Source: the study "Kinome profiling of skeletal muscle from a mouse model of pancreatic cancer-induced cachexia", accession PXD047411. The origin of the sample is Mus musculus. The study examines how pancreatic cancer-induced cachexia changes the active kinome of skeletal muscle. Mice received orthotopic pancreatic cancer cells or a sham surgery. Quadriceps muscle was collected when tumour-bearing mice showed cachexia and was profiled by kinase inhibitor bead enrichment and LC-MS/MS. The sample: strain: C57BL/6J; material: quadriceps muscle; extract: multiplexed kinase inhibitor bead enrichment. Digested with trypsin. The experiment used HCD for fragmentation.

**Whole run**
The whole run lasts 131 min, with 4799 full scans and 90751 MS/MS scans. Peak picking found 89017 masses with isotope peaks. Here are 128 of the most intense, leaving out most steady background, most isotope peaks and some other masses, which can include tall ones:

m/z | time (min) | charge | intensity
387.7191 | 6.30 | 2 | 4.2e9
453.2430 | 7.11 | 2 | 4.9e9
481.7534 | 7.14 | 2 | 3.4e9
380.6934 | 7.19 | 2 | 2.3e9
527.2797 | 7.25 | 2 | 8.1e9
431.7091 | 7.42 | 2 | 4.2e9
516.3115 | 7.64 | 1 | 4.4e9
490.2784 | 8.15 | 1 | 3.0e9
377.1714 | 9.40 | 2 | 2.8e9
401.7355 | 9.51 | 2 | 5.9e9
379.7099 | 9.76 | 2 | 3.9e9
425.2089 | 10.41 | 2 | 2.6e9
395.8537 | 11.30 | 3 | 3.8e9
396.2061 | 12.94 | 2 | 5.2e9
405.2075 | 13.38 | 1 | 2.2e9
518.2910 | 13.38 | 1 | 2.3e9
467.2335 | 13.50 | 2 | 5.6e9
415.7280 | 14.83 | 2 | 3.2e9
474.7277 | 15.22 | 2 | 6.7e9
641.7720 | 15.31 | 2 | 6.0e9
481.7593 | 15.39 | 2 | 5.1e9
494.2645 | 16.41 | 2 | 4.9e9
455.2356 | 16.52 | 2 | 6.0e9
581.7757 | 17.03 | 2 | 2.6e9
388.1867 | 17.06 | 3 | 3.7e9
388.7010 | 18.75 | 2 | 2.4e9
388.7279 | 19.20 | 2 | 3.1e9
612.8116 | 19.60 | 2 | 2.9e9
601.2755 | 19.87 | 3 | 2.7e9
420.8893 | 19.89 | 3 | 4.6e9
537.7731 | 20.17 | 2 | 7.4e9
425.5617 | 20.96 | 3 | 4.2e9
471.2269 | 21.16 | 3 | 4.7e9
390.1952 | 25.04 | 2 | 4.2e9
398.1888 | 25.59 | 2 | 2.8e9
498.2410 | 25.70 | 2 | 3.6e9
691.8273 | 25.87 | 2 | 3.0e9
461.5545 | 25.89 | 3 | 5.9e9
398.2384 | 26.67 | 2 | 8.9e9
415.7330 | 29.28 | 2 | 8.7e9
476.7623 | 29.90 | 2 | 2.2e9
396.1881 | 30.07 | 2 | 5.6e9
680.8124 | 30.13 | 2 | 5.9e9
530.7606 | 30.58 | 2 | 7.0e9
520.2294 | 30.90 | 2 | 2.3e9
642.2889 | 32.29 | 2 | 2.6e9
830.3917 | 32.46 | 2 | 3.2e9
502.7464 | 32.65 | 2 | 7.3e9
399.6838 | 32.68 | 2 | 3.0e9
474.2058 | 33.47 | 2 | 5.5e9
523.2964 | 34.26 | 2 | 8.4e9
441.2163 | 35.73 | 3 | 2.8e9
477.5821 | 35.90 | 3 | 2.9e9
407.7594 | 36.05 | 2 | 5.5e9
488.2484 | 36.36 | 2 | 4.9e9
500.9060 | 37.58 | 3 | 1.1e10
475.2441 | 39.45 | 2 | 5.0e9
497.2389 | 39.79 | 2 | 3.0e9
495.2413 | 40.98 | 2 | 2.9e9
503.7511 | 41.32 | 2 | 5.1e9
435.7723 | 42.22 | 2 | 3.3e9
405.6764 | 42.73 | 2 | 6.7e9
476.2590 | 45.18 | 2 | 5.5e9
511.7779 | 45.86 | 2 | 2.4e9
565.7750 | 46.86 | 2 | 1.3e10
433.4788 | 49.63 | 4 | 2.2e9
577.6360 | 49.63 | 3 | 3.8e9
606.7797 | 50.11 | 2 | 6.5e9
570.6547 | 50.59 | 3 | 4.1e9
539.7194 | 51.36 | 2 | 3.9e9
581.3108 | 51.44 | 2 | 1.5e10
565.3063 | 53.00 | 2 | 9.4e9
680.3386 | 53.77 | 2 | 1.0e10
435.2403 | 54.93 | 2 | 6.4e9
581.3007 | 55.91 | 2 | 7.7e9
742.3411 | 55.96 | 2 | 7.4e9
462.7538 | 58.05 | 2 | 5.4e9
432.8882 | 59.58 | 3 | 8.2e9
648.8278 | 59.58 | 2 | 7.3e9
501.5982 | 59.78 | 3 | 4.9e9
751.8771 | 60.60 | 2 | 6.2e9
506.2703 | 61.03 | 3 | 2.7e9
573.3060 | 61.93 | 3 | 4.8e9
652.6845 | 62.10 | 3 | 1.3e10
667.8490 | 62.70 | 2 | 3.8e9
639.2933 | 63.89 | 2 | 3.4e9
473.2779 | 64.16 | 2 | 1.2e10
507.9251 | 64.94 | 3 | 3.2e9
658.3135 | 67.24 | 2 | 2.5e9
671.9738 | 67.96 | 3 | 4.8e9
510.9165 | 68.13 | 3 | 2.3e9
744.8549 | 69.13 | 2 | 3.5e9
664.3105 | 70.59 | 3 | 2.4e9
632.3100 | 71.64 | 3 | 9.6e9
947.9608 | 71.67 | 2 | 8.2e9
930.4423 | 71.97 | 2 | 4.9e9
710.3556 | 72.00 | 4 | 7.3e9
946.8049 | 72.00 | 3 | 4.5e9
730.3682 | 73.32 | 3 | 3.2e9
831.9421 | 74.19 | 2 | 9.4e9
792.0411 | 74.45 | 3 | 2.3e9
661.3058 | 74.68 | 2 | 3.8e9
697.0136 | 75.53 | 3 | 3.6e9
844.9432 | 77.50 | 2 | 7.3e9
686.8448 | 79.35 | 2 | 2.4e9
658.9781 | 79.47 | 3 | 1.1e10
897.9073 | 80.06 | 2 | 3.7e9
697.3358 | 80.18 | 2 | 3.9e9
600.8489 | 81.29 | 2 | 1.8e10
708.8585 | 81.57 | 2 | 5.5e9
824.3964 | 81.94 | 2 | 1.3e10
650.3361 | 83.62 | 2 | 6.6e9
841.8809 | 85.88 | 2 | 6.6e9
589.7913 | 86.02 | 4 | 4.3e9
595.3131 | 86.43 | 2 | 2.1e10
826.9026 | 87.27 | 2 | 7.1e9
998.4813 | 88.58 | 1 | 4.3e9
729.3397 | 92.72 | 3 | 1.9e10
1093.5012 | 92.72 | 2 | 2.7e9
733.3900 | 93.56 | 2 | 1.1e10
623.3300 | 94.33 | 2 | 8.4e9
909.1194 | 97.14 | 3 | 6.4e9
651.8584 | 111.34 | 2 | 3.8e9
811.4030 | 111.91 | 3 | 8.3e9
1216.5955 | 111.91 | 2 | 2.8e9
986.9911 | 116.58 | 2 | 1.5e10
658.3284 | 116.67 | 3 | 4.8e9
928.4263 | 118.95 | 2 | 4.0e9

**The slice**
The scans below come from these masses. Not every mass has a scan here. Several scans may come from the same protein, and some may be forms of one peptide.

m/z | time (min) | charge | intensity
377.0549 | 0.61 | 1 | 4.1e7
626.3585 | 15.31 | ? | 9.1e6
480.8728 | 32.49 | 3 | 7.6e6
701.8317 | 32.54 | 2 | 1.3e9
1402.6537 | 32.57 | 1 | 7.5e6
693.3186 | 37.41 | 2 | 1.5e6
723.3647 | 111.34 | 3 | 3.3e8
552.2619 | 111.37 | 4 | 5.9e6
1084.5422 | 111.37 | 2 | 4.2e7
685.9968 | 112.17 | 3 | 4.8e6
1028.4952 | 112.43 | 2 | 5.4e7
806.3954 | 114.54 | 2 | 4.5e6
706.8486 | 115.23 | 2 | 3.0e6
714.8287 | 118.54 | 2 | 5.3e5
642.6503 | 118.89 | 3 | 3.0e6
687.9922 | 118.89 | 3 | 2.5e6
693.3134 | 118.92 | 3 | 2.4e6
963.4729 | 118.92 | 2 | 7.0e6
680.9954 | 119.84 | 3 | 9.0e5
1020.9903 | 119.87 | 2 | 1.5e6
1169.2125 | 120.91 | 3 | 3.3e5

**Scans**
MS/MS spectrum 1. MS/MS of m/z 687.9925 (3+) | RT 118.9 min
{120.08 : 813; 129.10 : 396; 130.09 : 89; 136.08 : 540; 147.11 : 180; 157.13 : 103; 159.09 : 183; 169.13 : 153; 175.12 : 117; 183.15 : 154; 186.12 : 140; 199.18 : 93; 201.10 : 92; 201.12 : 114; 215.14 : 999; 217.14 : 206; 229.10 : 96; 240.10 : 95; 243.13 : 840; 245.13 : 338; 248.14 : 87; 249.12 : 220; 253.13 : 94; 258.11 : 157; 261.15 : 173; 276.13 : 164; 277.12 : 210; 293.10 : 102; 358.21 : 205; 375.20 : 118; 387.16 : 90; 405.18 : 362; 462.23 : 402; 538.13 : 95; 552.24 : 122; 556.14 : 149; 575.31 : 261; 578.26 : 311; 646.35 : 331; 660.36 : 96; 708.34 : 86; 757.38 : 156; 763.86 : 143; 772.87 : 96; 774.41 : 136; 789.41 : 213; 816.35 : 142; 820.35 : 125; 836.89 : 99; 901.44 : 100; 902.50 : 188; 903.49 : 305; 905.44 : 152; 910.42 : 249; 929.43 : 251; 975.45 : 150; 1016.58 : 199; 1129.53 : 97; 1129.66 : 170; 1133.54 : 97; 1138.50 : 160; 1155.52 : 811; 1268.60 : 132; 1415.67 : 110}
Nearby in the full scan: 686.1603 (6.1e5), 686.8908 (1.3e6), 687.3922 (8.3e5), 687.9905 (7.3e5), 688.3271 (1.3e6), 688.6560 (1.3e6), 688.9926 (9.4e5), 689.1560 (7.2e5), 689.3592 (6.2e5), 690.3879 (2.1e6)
Peptide: unidentified

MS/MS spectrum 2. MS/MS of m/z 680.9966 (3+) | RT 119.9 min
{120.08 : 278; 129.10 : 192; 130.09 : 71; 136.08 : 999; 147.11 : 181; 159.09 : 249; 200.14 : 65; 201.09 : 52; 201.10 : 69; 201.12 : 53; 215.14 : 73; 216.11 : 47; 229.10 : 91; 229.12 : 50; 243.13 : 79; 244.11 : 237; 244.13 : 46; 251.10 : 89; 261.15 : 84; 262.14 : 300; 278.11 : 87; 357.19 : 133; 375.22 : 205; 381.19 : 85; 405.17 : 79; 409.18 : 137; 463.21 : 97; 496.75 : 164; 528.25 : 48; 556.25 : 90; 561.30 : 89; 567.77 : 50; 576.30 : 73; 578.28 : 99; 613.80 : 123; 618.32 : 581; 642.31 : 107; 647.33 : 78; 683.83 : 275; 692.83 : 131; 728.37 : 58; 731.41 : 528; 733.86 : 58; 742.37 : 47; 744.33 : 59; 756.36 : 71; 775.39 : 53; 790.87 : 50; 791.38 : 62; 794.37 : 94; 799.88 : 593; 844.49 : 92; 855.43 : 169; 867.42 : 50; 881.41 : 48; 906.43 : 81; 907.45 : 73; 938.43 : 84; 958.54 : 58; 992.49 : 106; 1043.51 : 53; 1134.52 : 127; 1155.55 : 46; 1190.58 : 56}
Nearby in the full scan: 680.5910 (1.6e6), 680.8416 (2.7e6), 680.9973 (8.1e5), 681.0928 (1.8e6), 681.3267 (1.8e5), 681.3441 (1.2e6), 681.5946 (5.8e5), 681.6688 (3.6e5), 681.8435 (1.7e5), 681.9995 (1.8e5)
Peptide: IEFEQFLPMMQAISNN[Deamidated]K (confidence 50%); alternatively IEFEQFLPMMQAISN[Deamidated]NK (confidence 45%)
Same sequence; the site is what is uncertain.
From: Myosin light chain 1/3, skeletal muscle isoform (Myl1, P05977)
Ions assigned (top candidate):
* 120.08 = immonium F
* 129.10 = y1-H2O
* 130.09 = y1-NH3
* 147.11 = y1
* 215.14 = a2
* 243.13 = b2
* 244.13 = y2-H2O
* 262.14 = y2
* 463.21 = y4
* 567.77 = y10++
* 576.30 = y5
* 647.33 = y6
* 775.39 = y7
* 794.37 = b6
* 906.43 = y8
* 907.45 = b7
* 1134.52 = y10

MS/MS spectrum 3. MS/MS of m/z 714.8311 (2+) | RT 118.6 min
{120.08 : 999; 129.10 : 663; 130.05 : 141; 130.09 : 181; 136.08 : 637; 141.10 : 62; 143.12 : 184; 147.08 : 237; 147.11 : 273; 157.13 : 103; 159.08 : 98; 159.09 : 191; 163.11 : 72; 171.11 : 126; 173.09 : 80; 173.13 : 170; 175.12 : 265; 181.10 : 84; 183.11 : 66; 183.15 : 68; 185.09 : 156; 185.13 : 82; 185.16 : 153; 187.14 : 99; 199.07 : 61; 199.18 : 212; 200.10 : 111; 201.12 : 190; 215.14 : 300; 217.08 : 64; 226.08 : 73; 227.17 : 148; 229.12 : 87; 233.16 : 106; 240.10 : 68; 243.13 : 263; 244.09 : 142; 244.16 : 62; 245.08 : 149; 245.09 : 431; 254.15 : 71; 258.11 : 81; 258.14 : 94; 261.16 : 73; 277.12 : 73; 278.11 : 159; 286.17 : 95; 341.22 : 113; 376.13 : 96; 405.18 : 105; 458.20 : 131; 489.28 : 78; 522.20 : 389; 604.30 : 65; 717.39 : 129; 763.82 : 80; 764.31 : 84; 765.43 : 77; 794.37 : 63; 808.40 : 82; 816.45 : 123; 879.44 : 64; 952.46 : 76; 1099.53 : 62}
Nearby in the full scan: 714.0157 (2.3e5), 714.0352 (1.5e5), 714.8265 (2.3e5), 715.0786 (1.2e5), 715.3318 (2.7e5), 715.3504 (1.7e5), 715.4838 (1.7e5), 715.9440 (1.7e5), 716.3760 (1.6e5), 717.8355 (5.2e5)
Peptide: IEFEQFLPM[Oxidation]MQ (confidence 60%); alternatively IEFEQFLP[Oxidation]MMQ (confidence 35%)
Same sequence; the site is what is uncertain.
From: Myosin light chain 1/3, skeletal muscle isoform (Myl1, P05977)
Ions assigned (top candidate):
* 120.08 = immonium F
* 130.05 = y1-NH3
* 147.08 = y1
* 215.14 = a2
* 243.13 = b2
* 278.11 = y2
* 376.13 = internal-PM[Oxidation]M
* 405.18 = internal-FEQ
* 458.20 = y4-CH4SO
* 522.20 = y4
* 794.37 = b6

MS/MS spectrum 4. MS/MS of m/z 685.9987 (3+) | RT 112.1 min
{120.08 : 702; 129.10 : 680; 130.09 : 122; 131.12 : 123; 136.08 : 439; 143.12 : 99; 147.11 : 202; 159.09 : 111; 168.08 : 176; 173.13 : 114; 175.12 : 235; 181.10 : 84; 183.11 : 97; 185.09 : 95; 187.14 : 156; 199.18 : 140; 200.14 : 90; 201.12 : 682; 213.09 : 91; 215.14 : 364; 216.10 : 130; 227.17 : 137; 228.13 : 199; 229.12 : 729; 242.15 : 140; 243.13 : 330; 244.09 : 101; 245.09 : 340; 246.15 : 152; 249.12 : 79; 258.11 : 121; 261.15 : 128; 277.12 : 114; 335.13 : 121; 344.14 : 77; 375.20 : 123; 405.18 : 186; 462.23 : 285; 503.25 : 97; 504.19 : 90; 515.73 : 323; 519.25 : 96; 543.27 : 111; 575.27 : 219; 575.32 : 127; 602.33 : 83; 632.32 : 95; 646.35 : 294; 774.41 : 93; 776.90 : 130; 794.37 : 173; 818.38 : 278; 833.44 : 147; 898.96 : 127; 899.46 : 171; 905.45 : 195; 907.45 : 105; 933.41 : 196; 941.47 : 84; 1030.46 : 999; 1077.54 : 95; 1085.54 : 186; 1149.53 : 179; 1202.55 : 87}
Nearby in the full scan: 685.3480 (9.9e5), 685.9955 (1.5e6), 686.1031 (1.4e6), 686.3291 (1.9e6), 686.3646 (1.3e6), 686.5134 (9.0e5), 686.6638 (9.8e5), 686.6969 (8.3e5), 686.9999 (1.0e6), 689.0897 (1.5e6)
Peptide: IEFEQFLPM[Oxidation]MQAISNNK (confidence 95%)
From: Myosin light chain 1/3, skeletal muscle isoform (Myl1, P05977)
Ions assigned:
* 120.08 = immonium F
* 129.10 = y1-H2O
* 130.09 = y1-NH3
* 147.11 = y1
* 215.14 = a2
* 243.13 = b2
* 261.15 = y2
* 375.20 = y3
* 405.18 = internal-FEQ
* 462.23 = y4
* 504.19 = internal-PM[Oxidation]MQ
* 519.25 = b4
* 543.27 = y10-CH4SO++
* 575.27 = y10++
* 575.32 = y5
* 646.35 = y6
* 774.41 = y7
* 794.37 = b6
* 905.45 = y8
* 907.45 = b7
* 1085.54 = y10-CH4SO
* 1149.53 = y10

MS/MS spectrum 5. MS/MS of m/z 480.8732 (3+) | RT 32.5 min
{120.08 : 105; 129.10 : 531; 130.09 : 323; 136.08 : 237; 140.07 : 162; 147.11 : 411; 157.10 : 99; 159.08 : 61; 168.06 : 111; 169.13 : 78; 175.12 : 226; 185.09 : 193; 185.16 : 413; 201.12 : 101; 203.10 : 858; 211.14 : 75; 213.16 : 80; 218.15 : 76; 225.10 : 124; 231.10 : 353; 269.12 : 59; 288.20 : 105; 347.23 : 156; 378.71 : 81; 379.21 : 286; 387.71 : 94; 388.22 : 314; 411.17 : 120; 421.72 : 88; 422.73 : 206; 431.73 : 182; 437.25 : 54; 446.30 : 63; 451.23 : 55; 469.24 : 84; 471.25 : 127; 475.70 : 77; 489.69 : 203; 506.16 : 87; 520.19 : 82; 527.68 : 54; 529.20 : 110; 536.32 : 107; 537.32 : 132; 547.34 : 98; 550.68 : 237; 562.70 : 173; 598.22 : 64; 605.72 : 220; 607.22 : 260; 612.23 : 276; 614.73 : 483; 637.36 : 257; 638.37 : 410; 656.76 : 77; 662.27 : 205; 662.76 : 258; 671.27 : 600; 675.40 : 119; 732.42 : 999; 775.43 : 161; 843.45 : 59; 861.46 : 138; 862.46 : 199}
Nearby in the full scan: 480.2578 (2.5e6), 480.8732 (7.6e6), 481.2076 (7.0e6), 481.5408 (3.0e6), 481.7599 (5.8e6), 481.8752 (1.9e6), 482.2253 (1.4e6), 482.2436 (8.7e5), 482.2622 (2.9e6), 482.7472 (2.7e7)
Peptide: VLGNPSNEEMNAK, carrying a calcium ion in place of two protons (+37.947 Da) at an undetermined site (confidence 40%)
From: Myosin light chain 1/3, skeletal muscle isoform (Myl1, P05977), if the peptide is right
Ions assigned:
* 129.10 = y1-H2O
* 130.09 = y1-NH3
* 147.11 = y1
* 185.16 = a2
* 201.12 = y2-NH3
* 213.16 = b2
* 218.15 = y2
* 269.12 = internal-GNP
* 520.19 = y9-H2O++
* 529.20 = y9++
* 605.72 = y11-H2O++
* 614.73 = y11++
* 662.27 = y12-H2O++
* 662.76 = y12-NH3++
* 671.27 = y12++

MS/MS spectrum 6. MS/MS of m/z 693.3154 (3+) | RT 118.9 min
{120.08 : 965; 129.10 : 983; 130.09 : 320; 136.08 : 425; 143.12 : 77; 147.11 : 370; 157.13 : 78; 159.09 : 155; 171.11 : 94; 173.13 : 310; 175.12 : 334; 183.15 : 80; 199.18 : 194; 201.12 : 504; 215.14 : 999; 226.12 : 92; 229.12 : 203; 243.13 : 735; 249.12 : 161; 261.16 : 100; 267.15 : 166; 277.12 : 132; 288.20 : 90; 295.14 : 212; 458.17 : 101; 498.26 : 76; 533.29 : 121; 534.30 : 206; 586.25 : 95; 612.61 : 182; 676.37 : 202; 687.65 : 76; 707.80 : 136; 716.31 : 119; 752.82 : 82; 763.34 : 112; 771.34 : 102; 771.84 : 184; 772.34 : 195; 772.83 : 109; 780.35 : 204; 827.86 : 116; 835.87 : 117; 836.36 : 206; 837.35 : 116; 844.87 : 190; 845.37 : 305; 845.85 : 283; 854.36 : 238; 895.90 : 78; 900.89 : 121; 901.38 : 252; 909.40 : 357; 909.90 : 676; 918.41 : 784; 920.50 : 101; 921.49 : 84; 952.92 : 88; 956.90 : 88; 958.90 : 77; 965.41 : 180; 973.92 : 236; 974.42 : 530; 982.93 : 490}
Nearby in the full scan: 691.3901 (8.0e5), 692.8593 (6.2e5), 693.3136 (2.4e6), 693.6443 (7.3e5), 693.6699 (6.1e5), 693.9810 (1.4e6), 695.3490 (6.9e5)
Peptide: unassigned

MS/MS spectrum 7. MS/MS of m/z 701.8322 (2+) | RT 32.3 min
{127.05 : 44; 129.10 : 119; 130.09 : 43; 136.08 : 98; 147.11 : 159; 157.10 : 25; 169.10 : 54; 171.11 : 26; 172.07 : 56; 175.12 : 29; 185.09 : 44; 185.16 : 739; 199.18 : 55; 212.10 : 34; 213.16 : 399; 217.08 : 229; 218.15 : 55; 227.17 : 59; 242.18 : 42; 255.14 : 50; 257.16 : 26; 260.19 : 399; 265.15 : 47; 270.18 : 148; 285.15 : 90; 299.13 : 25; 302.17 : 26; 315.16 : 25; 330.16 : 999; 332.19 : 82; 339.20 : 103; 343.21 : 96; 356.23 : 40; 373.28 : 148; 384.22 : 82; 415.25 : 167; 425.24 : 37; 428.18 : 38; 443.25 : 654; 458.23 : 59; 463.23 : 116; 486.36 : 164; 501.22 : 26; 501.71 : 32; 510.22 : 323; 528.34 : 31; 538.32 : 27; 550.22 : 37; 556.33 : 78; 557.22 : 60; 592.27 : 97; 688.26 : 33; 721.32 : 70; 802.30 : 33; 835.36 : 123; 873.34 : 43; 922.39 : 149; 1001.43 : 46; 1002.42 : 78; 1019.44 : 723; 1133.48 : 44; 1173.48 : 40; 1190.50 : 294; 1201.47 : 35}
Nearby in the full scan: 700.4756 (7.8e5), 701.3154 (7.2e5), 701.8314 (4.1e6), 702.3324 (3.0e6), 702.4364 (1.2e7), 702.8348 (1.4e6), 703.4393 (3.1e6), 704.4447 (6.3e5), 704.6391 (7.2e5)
Peptide: VLGNPSNEEMNAK (confidence 99%)
From: Myosin light chain 1/3, skeletal muscle isoform (Myl1, P05977)
Ions assigned:
* 129.10 = y1-H2O
* 130.09 = y1-NH3
* 147.11 = y1
* 157.10 = internal-PS-CO
* 171.11 = internal-LG
* 172.07 = internal-GN
* 185.09 = internal-PS
* 185.16 = a2
* 212.10 = internal-NP
* 213.16 = b2
* 218.15 = y2
* 242.18 = a3
* 270.18 = b3
* 285.15 = internal-LGN
* 299.13 = internal-NPS
* 315.16 = y3-NH3
* 332.19 = y3
* 356.23 = a4
* 384.22 = b4
* 428.18 = internal-PSNE
* 463.23 = y4
* 501.22 = y9-H2O++
* 501.71 = y9-NH3++
* 510.22 = y9++
* 557.22 = internal-PSNEE
* 592.27 = y5
* 688.26 = internal-PSNEEM
* 721.32 = y6
* 835.36 = y7
* 922.39 = y8
* 1001.43 = y9-H2O
* 1002.42 = y9-NH3
* 1019.44 = y9
* 1133.48 = y10
* 1173.48 = y11-NH3
* 1190.50 = y11

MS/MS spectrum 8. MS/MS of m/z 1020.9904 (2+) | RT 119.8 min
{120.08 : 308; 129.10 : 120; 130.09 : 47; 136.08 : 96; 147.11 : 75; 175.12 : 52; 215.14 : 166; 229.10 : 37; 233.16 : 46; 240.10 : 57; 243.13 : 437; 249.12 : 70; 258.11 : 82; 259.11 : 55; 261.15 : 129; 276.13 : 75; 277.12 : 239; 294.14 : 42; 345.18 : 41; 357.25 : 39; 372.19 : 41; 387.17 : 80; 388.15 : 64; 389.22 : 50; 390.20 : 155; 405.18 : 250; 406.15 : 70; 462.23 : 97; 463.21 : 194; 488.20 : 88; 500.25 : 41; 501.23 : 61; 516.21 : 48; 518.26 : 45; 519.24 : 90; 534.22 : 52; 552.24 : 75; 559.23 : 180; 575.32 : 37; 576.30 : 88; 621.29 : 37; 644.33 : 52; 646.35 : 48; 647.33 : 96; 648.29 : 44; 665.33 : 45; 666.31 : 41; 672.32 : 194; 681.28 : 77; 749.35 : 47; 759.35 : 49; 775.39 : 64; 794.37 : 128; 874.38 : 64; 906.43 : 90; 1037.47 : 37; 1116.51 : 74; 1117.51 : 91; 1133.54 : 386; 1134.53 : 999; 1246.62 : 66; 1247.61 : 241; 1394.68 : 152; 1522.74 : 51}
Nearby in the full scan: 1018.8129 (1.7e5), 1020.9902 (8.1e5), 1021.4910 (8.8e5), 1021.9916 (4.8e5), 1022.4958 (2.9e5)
Relative to scan 4, the neutral mass is about 15.01 Da lighter. The peaks in common include scan 4's b2, b4, b6, y1 and y2. Moved by the same mass: scan 4's y10 to 1134.53.
Peptide: IEFEQFLPMMQAISN[Deamidated]NK (confidence 90%)
From: Myosin light chain 1/3, skeletal muscle isoform (Myl1, P05977)
Ions assigned:
* 120.08 = immonium F
* 129.10 = y1-H2O
* 130.09 = y1-NH3
* 147.11 = y1
* 215.14 = a2
* 229.10 = internal-PM
* 240.10 = internal-EQ-H2O
* 243.13 = b2
* 249.12 = internal-EF-CO
* 258.11 = internal-EQ
* 259.11 = internal-EF-H2O
* 261.15 = y2
* 276.13 = internal-QF
* 277.12 = internal-EF
* 372.19 = b3-H2O
* 387.17 = internal-FEQ-H2O
* 389.22 = internal-QFL
* 390.20 = b3
* 405.18 = internal-FEQ
* 463.21 = y4
* 488.20 = internal-PMMQ
* 501.23 = b4-H2O
* 518.26 = internal-EQFL
* 519.24 = b4
* 534.22 = internal-EFEQ
* 552.24 = internal-FEQF
* 559.23 = internal-PMMQA
* 576.30 = y5
* 647.33 = y6
* 672.32 = internal-PMMQAI
* 775.39 = y7
* 794.37 = b6
* 906.43 = y8
* 1037.47 = y9
* 1116.51 = y10-H2O
* 1117.51 = y10-NH3
* 1134.53 = y10
* 1247.61 = y11
* 1394.68 = y12
* 1522.74 = y13

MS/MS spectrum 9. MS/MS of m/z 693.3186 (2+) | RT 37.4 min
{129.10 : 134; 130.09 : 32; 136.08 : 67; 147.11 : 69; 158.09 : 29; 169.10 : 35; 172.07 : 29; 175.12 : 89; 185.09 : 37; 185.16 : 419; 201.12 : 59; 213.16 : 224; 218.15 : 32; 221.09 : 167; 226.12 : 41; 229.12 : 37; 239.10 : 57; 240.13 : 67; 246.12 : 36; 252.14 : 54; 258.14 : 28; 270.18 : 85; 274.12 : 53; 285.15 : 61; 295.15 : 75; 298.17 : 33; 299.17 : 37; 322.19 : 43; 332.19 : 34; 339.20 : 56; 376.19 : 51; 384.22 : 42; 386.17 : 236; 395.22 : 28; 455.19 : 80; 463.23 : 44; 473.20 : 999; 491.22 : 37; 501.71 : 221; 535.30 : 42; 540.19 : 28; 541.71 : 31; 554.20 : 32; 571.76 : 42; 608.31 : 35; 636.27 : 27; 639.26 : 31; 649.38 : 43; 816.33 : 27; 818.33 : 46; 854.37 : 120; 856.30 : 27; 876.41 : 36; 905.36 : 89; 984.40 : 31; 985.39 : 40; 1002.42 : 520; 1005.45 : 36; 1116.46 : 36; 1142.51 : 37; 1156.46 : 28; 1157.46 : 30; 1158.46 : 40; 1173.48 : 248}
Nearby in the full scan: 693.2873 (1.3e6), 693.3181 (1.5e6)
Peptide: unknown

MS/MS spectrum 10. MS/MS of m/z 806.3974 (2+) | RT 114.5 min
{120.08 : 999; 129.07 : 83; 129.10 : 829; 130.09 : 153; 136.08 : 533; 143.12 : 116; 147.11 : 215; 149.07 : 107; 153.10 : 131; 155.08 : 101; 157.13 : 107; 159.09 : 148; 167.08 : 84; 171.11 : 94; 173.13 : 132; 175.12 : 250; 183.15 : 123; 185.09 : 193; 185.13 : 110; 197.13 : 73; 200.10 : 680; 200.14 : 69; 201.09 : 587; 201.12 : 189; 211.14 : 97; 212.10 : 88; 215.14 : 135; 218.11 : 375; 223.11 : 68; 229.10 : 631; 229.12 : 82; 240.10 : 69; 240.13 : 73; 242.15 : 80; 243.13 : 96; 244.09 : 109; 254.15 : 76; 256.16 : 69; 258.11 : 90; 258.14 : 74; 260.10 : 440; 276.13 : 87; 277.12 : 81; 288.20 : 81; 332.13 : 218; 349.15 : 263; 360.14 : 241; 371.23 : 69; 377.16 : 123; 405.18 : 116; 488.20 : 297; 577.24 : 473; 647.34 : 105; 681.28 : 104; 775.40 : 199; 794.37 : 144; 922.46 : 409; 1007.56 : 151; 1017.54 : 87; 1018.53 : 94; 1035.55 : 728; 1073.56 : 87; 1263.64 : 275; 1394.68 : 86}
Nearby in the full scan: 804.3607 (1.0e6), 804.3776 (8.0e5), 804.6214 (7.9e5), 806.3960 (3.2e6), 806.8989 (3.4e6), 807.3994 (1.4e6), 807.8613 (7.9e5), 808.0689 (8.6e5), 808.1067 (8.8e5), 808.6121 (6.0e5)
Peptide: KIEFEQFLPMMQA (confidence 99%)
From: Myosin light chain 1/3, skeletal muscle isoform (Myl1, P05977)
Ions assigned:
* 120.08 = immonium F
* 200.10 = y2-H2O
* 201.09 = y2-NH3
* 218.11 = y2
* 332.13 = y3-NH3
* 349.15 = y3
* 360.14 = internal-PMM
* 371.23 = b3
* 405.18 = internal-FEQ
* 488.20 = internal-PMMQ
* 577.24 = y5
* 647.34 = b5
* 775.40 = b6
* 922.46 = b7
* 1007.56 = a8
* 1017.54 = b8-H2O
* 1035.55 = b8
* 1263.64 = b10
* 1394.68 = b11

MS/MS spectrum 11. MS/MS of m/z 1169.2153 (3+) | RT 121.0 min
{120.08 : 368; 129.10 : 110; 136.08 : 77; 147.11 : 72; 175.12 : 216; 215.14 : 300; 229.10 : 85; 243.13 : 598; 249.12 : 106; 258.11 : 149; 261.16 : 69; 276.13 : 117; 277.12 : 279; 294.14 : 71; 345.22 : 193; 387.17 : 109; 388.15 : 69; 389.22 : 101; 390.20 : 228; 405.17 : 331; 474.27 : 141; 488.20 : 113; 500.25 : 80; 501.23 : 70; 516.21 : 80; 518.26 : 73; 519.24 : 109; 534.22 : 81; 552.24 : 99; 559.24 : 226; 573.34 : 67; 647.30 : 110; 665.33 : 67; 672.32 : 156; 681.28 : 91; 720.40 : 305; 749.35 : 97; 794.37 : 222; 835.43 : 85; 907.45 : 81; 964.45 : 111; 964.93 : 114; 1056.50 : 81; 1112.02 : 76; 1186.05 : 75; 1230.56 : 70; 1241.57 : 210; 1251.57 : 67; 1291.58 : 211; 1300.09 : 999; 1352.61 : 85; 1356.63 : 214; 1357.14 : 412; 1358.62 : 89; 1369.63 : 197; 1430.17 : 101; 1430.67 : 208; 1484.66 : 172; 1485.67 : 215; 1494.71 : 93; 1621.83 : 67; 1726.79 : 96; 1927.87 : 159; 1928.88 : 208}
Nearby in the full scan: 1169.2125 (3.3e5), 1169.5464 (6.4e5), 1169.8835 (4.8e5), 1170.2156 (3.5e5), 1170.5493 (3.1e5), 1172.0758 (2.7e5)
Compared with scan 4, the neutral mass is about 1449.65 Da heavier. Recurring here: that scan's b2, b4, b6 and b7. Moved by the same mass, divided by the ion's charge: that scan's y10++ to 1300.09 (y23++ here).
Peptide: IEFEQFLPMMQAISNNKDQGGYEDFVEGLR (confidence 99%)
From: Myosin light chain 1/3, skeletal muscle isoform (Myl1, P05977)
Ions assigned:
* 120.08 = immonium F
* 136.08 = immonium Y
* 175.12 = y1
* 215.14 = a2
* 229.10 = internal-PM
* 243.13 = b2
* 249.12 = internal-EF-CO
* 258.11 = internal-EQ
* 261.16 = internal-FL
* 276.13 = internal-QF
* 277.12 = internal-EF
* 345.22 = y3
* 387.17 = internal-FEQ-H2O
* 389.22 = internal-QFL
* 390.20 = b3
* 405.17 = internal-FEQ
* 474.27 = y4
* 488.20 = internal-PMMQ
* 501.23 = b4-H2O
* 518.26 = internal-EQFL
* 519.24 = b4
* 534.22 = internal-EFEQ
* 552.24 = internal-FEQF
* 559.24 = internal-PMMQA
* 573.34 = y5
* 647.30 = b5
* 672.32 = internal-PMMQAI
* 720.40 = y6
* 794.37 = b6
* 835.43 = y7
* 907.45 = b7
* 1056.50 = y19++
* 1112.02 = y20-NH3++
* 1186.05 = y21++
* 1241.57 = y11
* 1251.57 = y22++
* 1291.58 = y23-NH3++
* 1300.09 = y23++
* 1352.61 = y12-NH3
* 1356.63 = y24++
* 1357.14 = y24++ iso1
* 1369.63 = y12
* 1430.17 = y25++
* 1430.67 = y25++ iso1
* 1484.66 = y13
* 1485.67 = y26-NH3++
* 1726.79 = y15
* 1927.87 = y17
* 1928.88 = y17 iso1

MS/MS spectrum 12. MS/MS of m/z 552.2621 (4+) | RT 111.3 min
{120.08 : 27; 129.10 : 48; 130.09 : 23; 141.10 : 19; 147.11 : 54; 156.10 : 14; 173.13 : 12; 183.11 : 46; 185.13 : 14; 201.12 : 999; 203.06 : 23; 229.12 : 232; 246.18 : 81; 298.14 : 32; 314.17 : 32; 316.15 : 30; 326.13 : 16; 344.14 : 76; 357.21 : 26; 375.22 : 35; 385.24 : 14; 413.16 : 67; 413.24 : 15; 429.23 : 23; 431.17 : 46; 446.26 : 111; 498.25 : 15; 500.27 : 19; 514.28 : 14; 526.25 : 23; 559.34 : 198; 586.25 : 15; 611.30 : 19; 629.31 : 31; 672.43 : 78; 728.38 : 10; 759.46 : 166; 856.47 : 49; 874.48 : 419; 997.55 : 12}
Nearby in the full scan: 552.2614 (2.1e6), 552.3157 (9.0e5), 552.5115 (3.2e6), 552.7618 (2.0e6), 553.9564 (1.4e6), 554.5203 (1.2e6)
Peptide: no confident match

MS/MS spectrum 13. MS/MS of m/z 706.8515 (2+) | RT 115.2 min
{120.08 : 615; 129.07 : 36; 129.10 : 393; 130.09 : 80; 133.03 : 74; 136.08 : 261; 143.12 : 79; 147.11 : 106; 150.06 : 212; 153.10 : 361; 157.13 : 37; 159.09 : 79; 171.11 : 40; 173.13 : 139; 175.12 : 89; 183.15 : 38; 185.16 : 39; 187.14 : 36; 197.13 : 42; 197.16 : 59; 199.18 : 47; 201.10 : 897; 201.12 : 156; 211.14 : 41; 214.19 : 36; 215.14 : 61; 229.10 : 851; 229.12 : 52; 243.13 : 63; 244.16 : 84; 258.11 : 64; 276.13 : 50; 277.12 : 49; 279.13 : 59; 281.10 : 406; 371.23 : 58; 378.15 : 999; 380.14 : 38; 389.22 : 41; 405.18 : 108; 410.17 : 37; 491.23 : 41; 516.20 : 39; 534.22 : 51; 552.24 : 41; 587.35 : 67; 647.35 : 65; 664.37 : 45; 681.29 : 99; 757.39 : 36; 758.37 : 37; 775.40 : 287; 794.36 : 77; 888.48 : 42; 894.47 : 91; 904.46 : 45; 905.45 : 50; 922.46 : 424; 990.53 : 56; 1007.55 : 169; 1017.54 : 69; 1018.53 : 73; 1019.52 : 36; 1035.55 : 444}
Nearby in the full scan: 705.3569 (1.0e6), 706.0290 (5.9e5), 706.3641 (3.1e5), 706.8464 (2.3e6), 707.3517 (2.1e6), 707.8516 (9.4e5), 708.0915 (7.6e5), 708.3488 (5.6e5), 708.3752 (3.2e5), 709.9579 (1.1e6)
Against scan 10, the neutral mass is about 199.09 Da lighter. The peaks in common include scan 10's b3, b6, b7 and b8. Shifted by that mass: that scan's y3 to 150.06 (y1 here), y5 to 378.15 (y3 here).
Peptide: KIEFEQFLPMM (confidence 99%)
From: Myosin light chain 1/3, skeletal muscle isoform (Myl1, P05977)
Ions assigned:
* 120.08 = immonium F
* 150.06 = y1
* 183.15 = internal-LP-CO
* 201.10 = internal-PM-CO
* 211.14 = internal-LP
* 214.19 = a2
* 215.14 = internal-IE-CO
* 229.10 = internal-PM
* 243.13 = internal-IE
* 258.11 = internal-EQ
* 276.13 = internal-QF
* 277.12 = internal-EF
* 281.10 = y2
* 371.23 = b3
* 378.15 = y3
* 389.22 = internal-QFL
* 405.18 = internal-FEQ
* 491.23 = y4
* 534.22 = internal-EFEQ
* 552.24 = internal-FEQF
* 757.39 = b6-H2O
* 758.37 = b6-NH3
* 775.40 = b6
* 894.47 = a7
* 904.46 = b7-H2O
* 922.46 = b7
* 1007.55 = a8
* 1017.54 = b8-H2O
* 1018.53 = b8-NH3
* 1035.55 = b8

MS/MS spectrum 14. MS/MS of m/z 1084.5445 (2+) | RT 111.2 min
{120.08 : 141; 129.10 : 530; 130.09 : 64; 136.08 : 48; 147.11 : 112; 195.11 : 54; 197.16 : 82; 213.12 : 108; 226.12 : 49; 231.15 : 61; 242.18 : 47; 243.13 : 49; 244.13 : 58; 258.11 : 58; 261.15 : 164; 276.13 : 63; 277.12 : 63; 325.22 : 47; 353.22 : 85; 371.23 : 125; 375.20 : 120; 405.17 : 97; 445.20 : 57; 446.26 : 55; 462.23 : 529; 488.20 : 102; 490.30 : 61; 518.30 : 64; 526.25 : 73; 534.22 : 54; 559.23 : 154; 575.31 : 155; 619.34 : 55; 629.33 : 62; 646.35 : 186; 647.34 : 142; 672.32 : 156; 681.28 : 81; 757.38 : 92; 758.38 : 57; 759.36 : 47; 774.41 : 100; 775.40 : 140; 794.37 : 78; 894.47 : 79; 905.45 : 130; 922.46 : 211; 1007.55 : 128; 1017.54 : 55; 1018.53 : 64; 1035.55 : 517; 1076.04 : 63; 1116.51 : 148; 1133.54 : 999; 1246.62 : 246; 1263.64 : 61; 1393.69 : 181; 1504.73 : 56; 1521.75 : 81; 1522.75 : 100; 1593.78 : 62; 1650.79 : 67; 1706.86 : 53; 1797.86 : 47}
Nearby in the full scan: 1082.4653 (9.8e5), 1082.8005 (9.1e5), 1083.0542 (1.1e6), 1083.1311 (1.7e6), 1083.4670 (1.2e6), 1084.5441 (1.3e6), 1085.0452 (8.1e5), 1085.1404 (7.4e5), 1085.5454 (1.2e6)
Compared with scan 10, the neutral mass is about 556.29 Da heavier. Recurring here: that scan's b3, b5, b6, b7, b8 and b10. Moved by the same mass: scan 10's y2 to 774.41 (y7 here), y3 to 905.45 (y8 here), y5 to 1133.54 (y10 here).
Peptide: KIEFEQFLPMMQAISNNK (confidence 99%)
From: Myosin light chain 1/3, skeletal muscle isoform (Myl1, P05977)
Ions assigned:
* 120.08 = immonium F
* 129.10 = y1-H2O
* 130.09 = y1-NH3
* 147.11 = y1
* 242.18 = b2
* 243.13 = internal-IE
* 244.13 = y2-NH3
* 258.11 = internal-EQ
* 261.15 = y2
* 276.13 = internal-QF
* 277.12 = internal-EF
* 353.22 = b3-H2O
* 371.23 = b3
* 375.20 = y3
* 405.17 = internal-FEQ
* 445.20 = y4-NH3
* 462.23 = y4
* 488.20 = internal-PMMQ
* 490.30 = a4
* 518.30 = b4
* 534.22 = internal-EFEQ
* 559.23 = internal-PMMQA
* 575.31 = y5
* 619.34 = a5
* 629.33 = b5-H2O
* 646.35 = y6
* 647.34 = b5
* 672.32 = internal-PMMQAI
* 757.38 = b6-H2O
* 758.38 = b6-NH3
* 774.41 = y7
* 775.40 = b6
* 894.47 = a7
* 905.45 = y8
* 922.46 = b7
* 1007.55 = a8
* 1017.54 = b8-H2O
* 1018.53 = b8-NH3
* 1035.55 = b8
* 1076.04 = precursor-NH3++
* 1116.51 = y10-NH3
* 1133.54 = y10
* 1246.62 = y11
* 1263.64 = b10
* 1393.69 = y12
* 1504.73 = b12-H2O
* 1521.75 = y13
* 1522.75 = b12
* 1593.78 = b13
* 1650.79 = y14
* 1706.86 = b14
* 1797.86 = y15

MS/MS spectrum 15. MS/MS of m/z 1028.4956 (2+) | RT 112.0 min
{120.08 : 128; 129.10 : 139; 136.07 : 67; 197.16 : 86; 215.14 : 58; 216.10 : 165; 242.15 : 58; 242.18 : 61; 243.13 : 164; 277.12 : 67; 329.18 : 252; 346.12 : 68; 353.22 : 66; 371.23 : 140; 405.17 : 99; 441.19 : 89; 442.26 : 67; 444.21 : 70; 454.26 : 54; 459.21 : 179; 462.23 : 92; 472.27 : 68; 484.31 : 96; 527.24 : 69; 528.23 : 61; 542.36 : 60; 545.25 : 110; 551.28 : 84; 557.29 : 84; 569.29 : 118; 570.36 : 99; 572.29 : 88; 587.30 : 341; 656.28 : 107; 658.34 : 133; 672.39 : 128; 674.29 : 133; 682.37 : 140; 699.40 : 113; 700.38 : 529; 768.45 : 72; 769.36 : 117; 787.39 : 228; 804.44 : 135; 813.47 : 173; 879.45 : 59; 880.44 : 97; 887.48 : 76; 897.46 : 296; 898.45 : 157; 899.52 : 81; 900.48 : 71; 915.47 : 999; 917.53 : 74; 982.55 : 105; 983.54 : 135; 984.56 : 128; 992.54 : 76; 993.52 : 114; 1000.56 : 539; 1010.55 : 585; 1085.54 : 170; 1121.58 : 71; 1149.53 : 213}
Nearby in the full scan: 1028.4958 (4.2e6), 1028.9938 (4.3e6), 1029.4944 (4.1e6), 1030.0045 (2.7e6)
Peptide: IEFEQFLPMM[Oxidation]QAISNNK (confidence 35%); alternatively IEFEQFLPM[Oxidation]MQAISNNK (confidence 25%)
Same sequence; the site is what is uncertain.
From: Myosin light chain 1/3, skeletal muscle isoform (Myl1, P05977), if the peptide is right
Ions assigned (top candidate):
* 120.08 = immonium F
* 129.10 = y1-H2O
* 215.14 = a2
* 243.13 = b2
* 462.23 = y4
* 1085.54 = y10-CH4SO
* 1149.53 = y10

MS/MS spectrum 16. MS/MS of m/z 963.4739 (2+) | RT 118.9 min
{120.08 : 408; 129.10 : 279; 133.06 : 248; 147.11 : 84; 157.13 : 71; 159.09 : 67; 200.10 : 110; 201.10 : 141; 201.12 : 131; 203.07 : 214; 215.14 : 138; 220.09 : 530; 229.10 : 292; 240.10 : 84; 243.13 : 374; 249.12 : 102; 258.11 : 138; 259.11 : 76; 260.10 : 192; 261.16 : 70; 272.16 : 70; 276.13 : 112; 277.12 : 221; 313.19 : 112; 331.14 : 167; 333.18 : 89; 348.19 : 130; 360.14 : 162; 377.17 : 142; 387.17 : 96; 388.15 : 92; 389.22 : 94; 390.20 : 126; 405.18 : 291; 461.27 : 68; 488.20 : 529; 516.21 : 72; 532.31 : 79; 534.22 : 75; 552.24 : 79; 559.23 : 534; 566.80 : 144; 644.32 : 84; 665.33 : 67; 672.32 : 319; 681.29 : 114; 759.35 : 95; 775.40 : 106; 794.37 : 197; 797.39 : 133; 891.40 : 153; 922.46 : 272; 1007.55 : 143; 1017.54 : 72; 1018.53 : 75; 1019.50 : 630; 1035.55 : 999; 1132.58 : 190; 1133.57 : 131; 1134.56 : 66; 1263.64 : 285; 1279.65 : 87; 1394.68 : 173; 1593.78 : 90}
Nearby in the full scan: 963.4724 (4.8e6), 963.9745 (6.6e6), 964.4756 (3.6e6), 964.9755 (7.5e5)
Compared with scan 14, the neutral mass is about 242.14 Da lighter. The peaks in common include scan 14's b6, b7, b8, b10 and b13. Shifted by that mass: that scan's y3 to 133.06 (y1 here), y4 to 220.09 (y2 here), y5 to 333.18 (y3 here), y10 to 891.40 (y8 here).
Peptide: KIEFEQFLPMMQAISN (confidence 99%)
From: Myosin light chain 1/3, skeletal muscle isoform (Myl1, P05977)
Ions assigned:
* 120.08 = immonium F
* 133.06 = y1
* 203.07 = y2-NH3
* 220.09 = y2
* 272.16 = internal-AIS
* 313.19 = internal-QAI
* 331.14 = internal-MQA
* 333.18 = y3
* 360.14 = internal-PMM
* 387.17 = internal-FEQ-H2O
* 389.22 = internal-QFL
* 390.20 = internal-IEF
* 405.18 = internal-FEQ
* 488.20 = internal-PMMQ
* 534.22 = internal-EFEQ
* 552.24 = internal-FEQF
* 559.23 = internal-PMMQA
* 566.80 = b9++
* 672.32 = internal-PMMQAI
* 775.40 = b6
* 797.39 = b13++
* 891.40 = y8
* 922.46 = b7
* 1007.55 = a8
* 1017.54 = b8-H2O
* 1018.53 = b8-NH3
* 1035.55 = b8
* 1263.64 = b10
* 1394.68 = b11
* 1593.78 = b13

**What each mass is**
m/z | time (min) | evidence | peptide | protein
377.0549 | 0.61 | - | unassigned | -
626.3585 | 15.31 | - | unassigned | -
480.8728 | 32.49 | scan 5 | VLGNPSNEEMNAK with a calcium ion in place of two protons (+37.947 Da) (unlocalised) (only a guess) | Myl1, if the peptide is right
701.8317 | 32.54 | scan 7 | VLGNPSNEEMNAK | Myl1
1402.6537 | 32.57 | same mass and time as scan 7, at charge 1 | VLGNPSNEEMNAK | Myl1
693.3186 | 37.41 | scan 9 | unassigned | -
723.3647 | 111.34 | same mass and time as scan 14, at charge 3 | KIEFEQFLPMMQAISNNK | Myl1
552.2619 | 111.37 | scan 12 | unassigned | -
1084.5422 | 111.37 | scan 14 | KIEFEQFLPMMQAISNNK | Myl1
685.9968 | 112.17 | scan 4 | IEFEQFLPM[Oxidation]MQAISNNK | Myl1
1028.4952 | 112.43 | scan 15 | IEFEQFLPMM[Oxidation]QAISNNK (only a guess) | Myl1, if the peptide is right
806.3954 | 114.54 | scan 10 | KIEFEQFLPMMQA | Myl1
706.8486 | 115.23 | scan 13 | KIEFEQFLPMM | Myl1
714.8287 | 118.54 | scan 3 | IEFEQFLPM[Oxidation]MQ (site uncertain) | Myl1
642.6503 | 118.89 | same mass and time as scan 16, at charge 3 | KIEFEQFLPMMQAISN | Myl1
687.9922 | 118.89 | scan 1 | unassigned | -
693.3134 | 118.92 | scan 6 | unassigned | -
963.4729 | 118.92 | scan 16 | KIEFEQFLPMMQAISN | Myl1
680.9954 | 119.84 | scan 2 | IEFEQFLPMMQAISNN[Deamidated]K (site uncertain) | Myl1
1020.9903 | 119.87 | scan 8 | IEFEQFLPMMQAISN[Deamidated]NK | Myl1
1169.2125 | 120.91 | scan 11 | IEFEQFLPMMQAISNNKDQGGYEDFVEGLR | Myl1

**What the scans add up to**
- Scans 2, 3, 4, 7, 8, 10, 11, 13, 14 and 16: 8 peptides of Myosin light chain 1/3, skeletal muscle isoform (Myl1, P05977). These scans cover residues 88-131 of its 188 residues. Scans 5 and 15 may belong here too.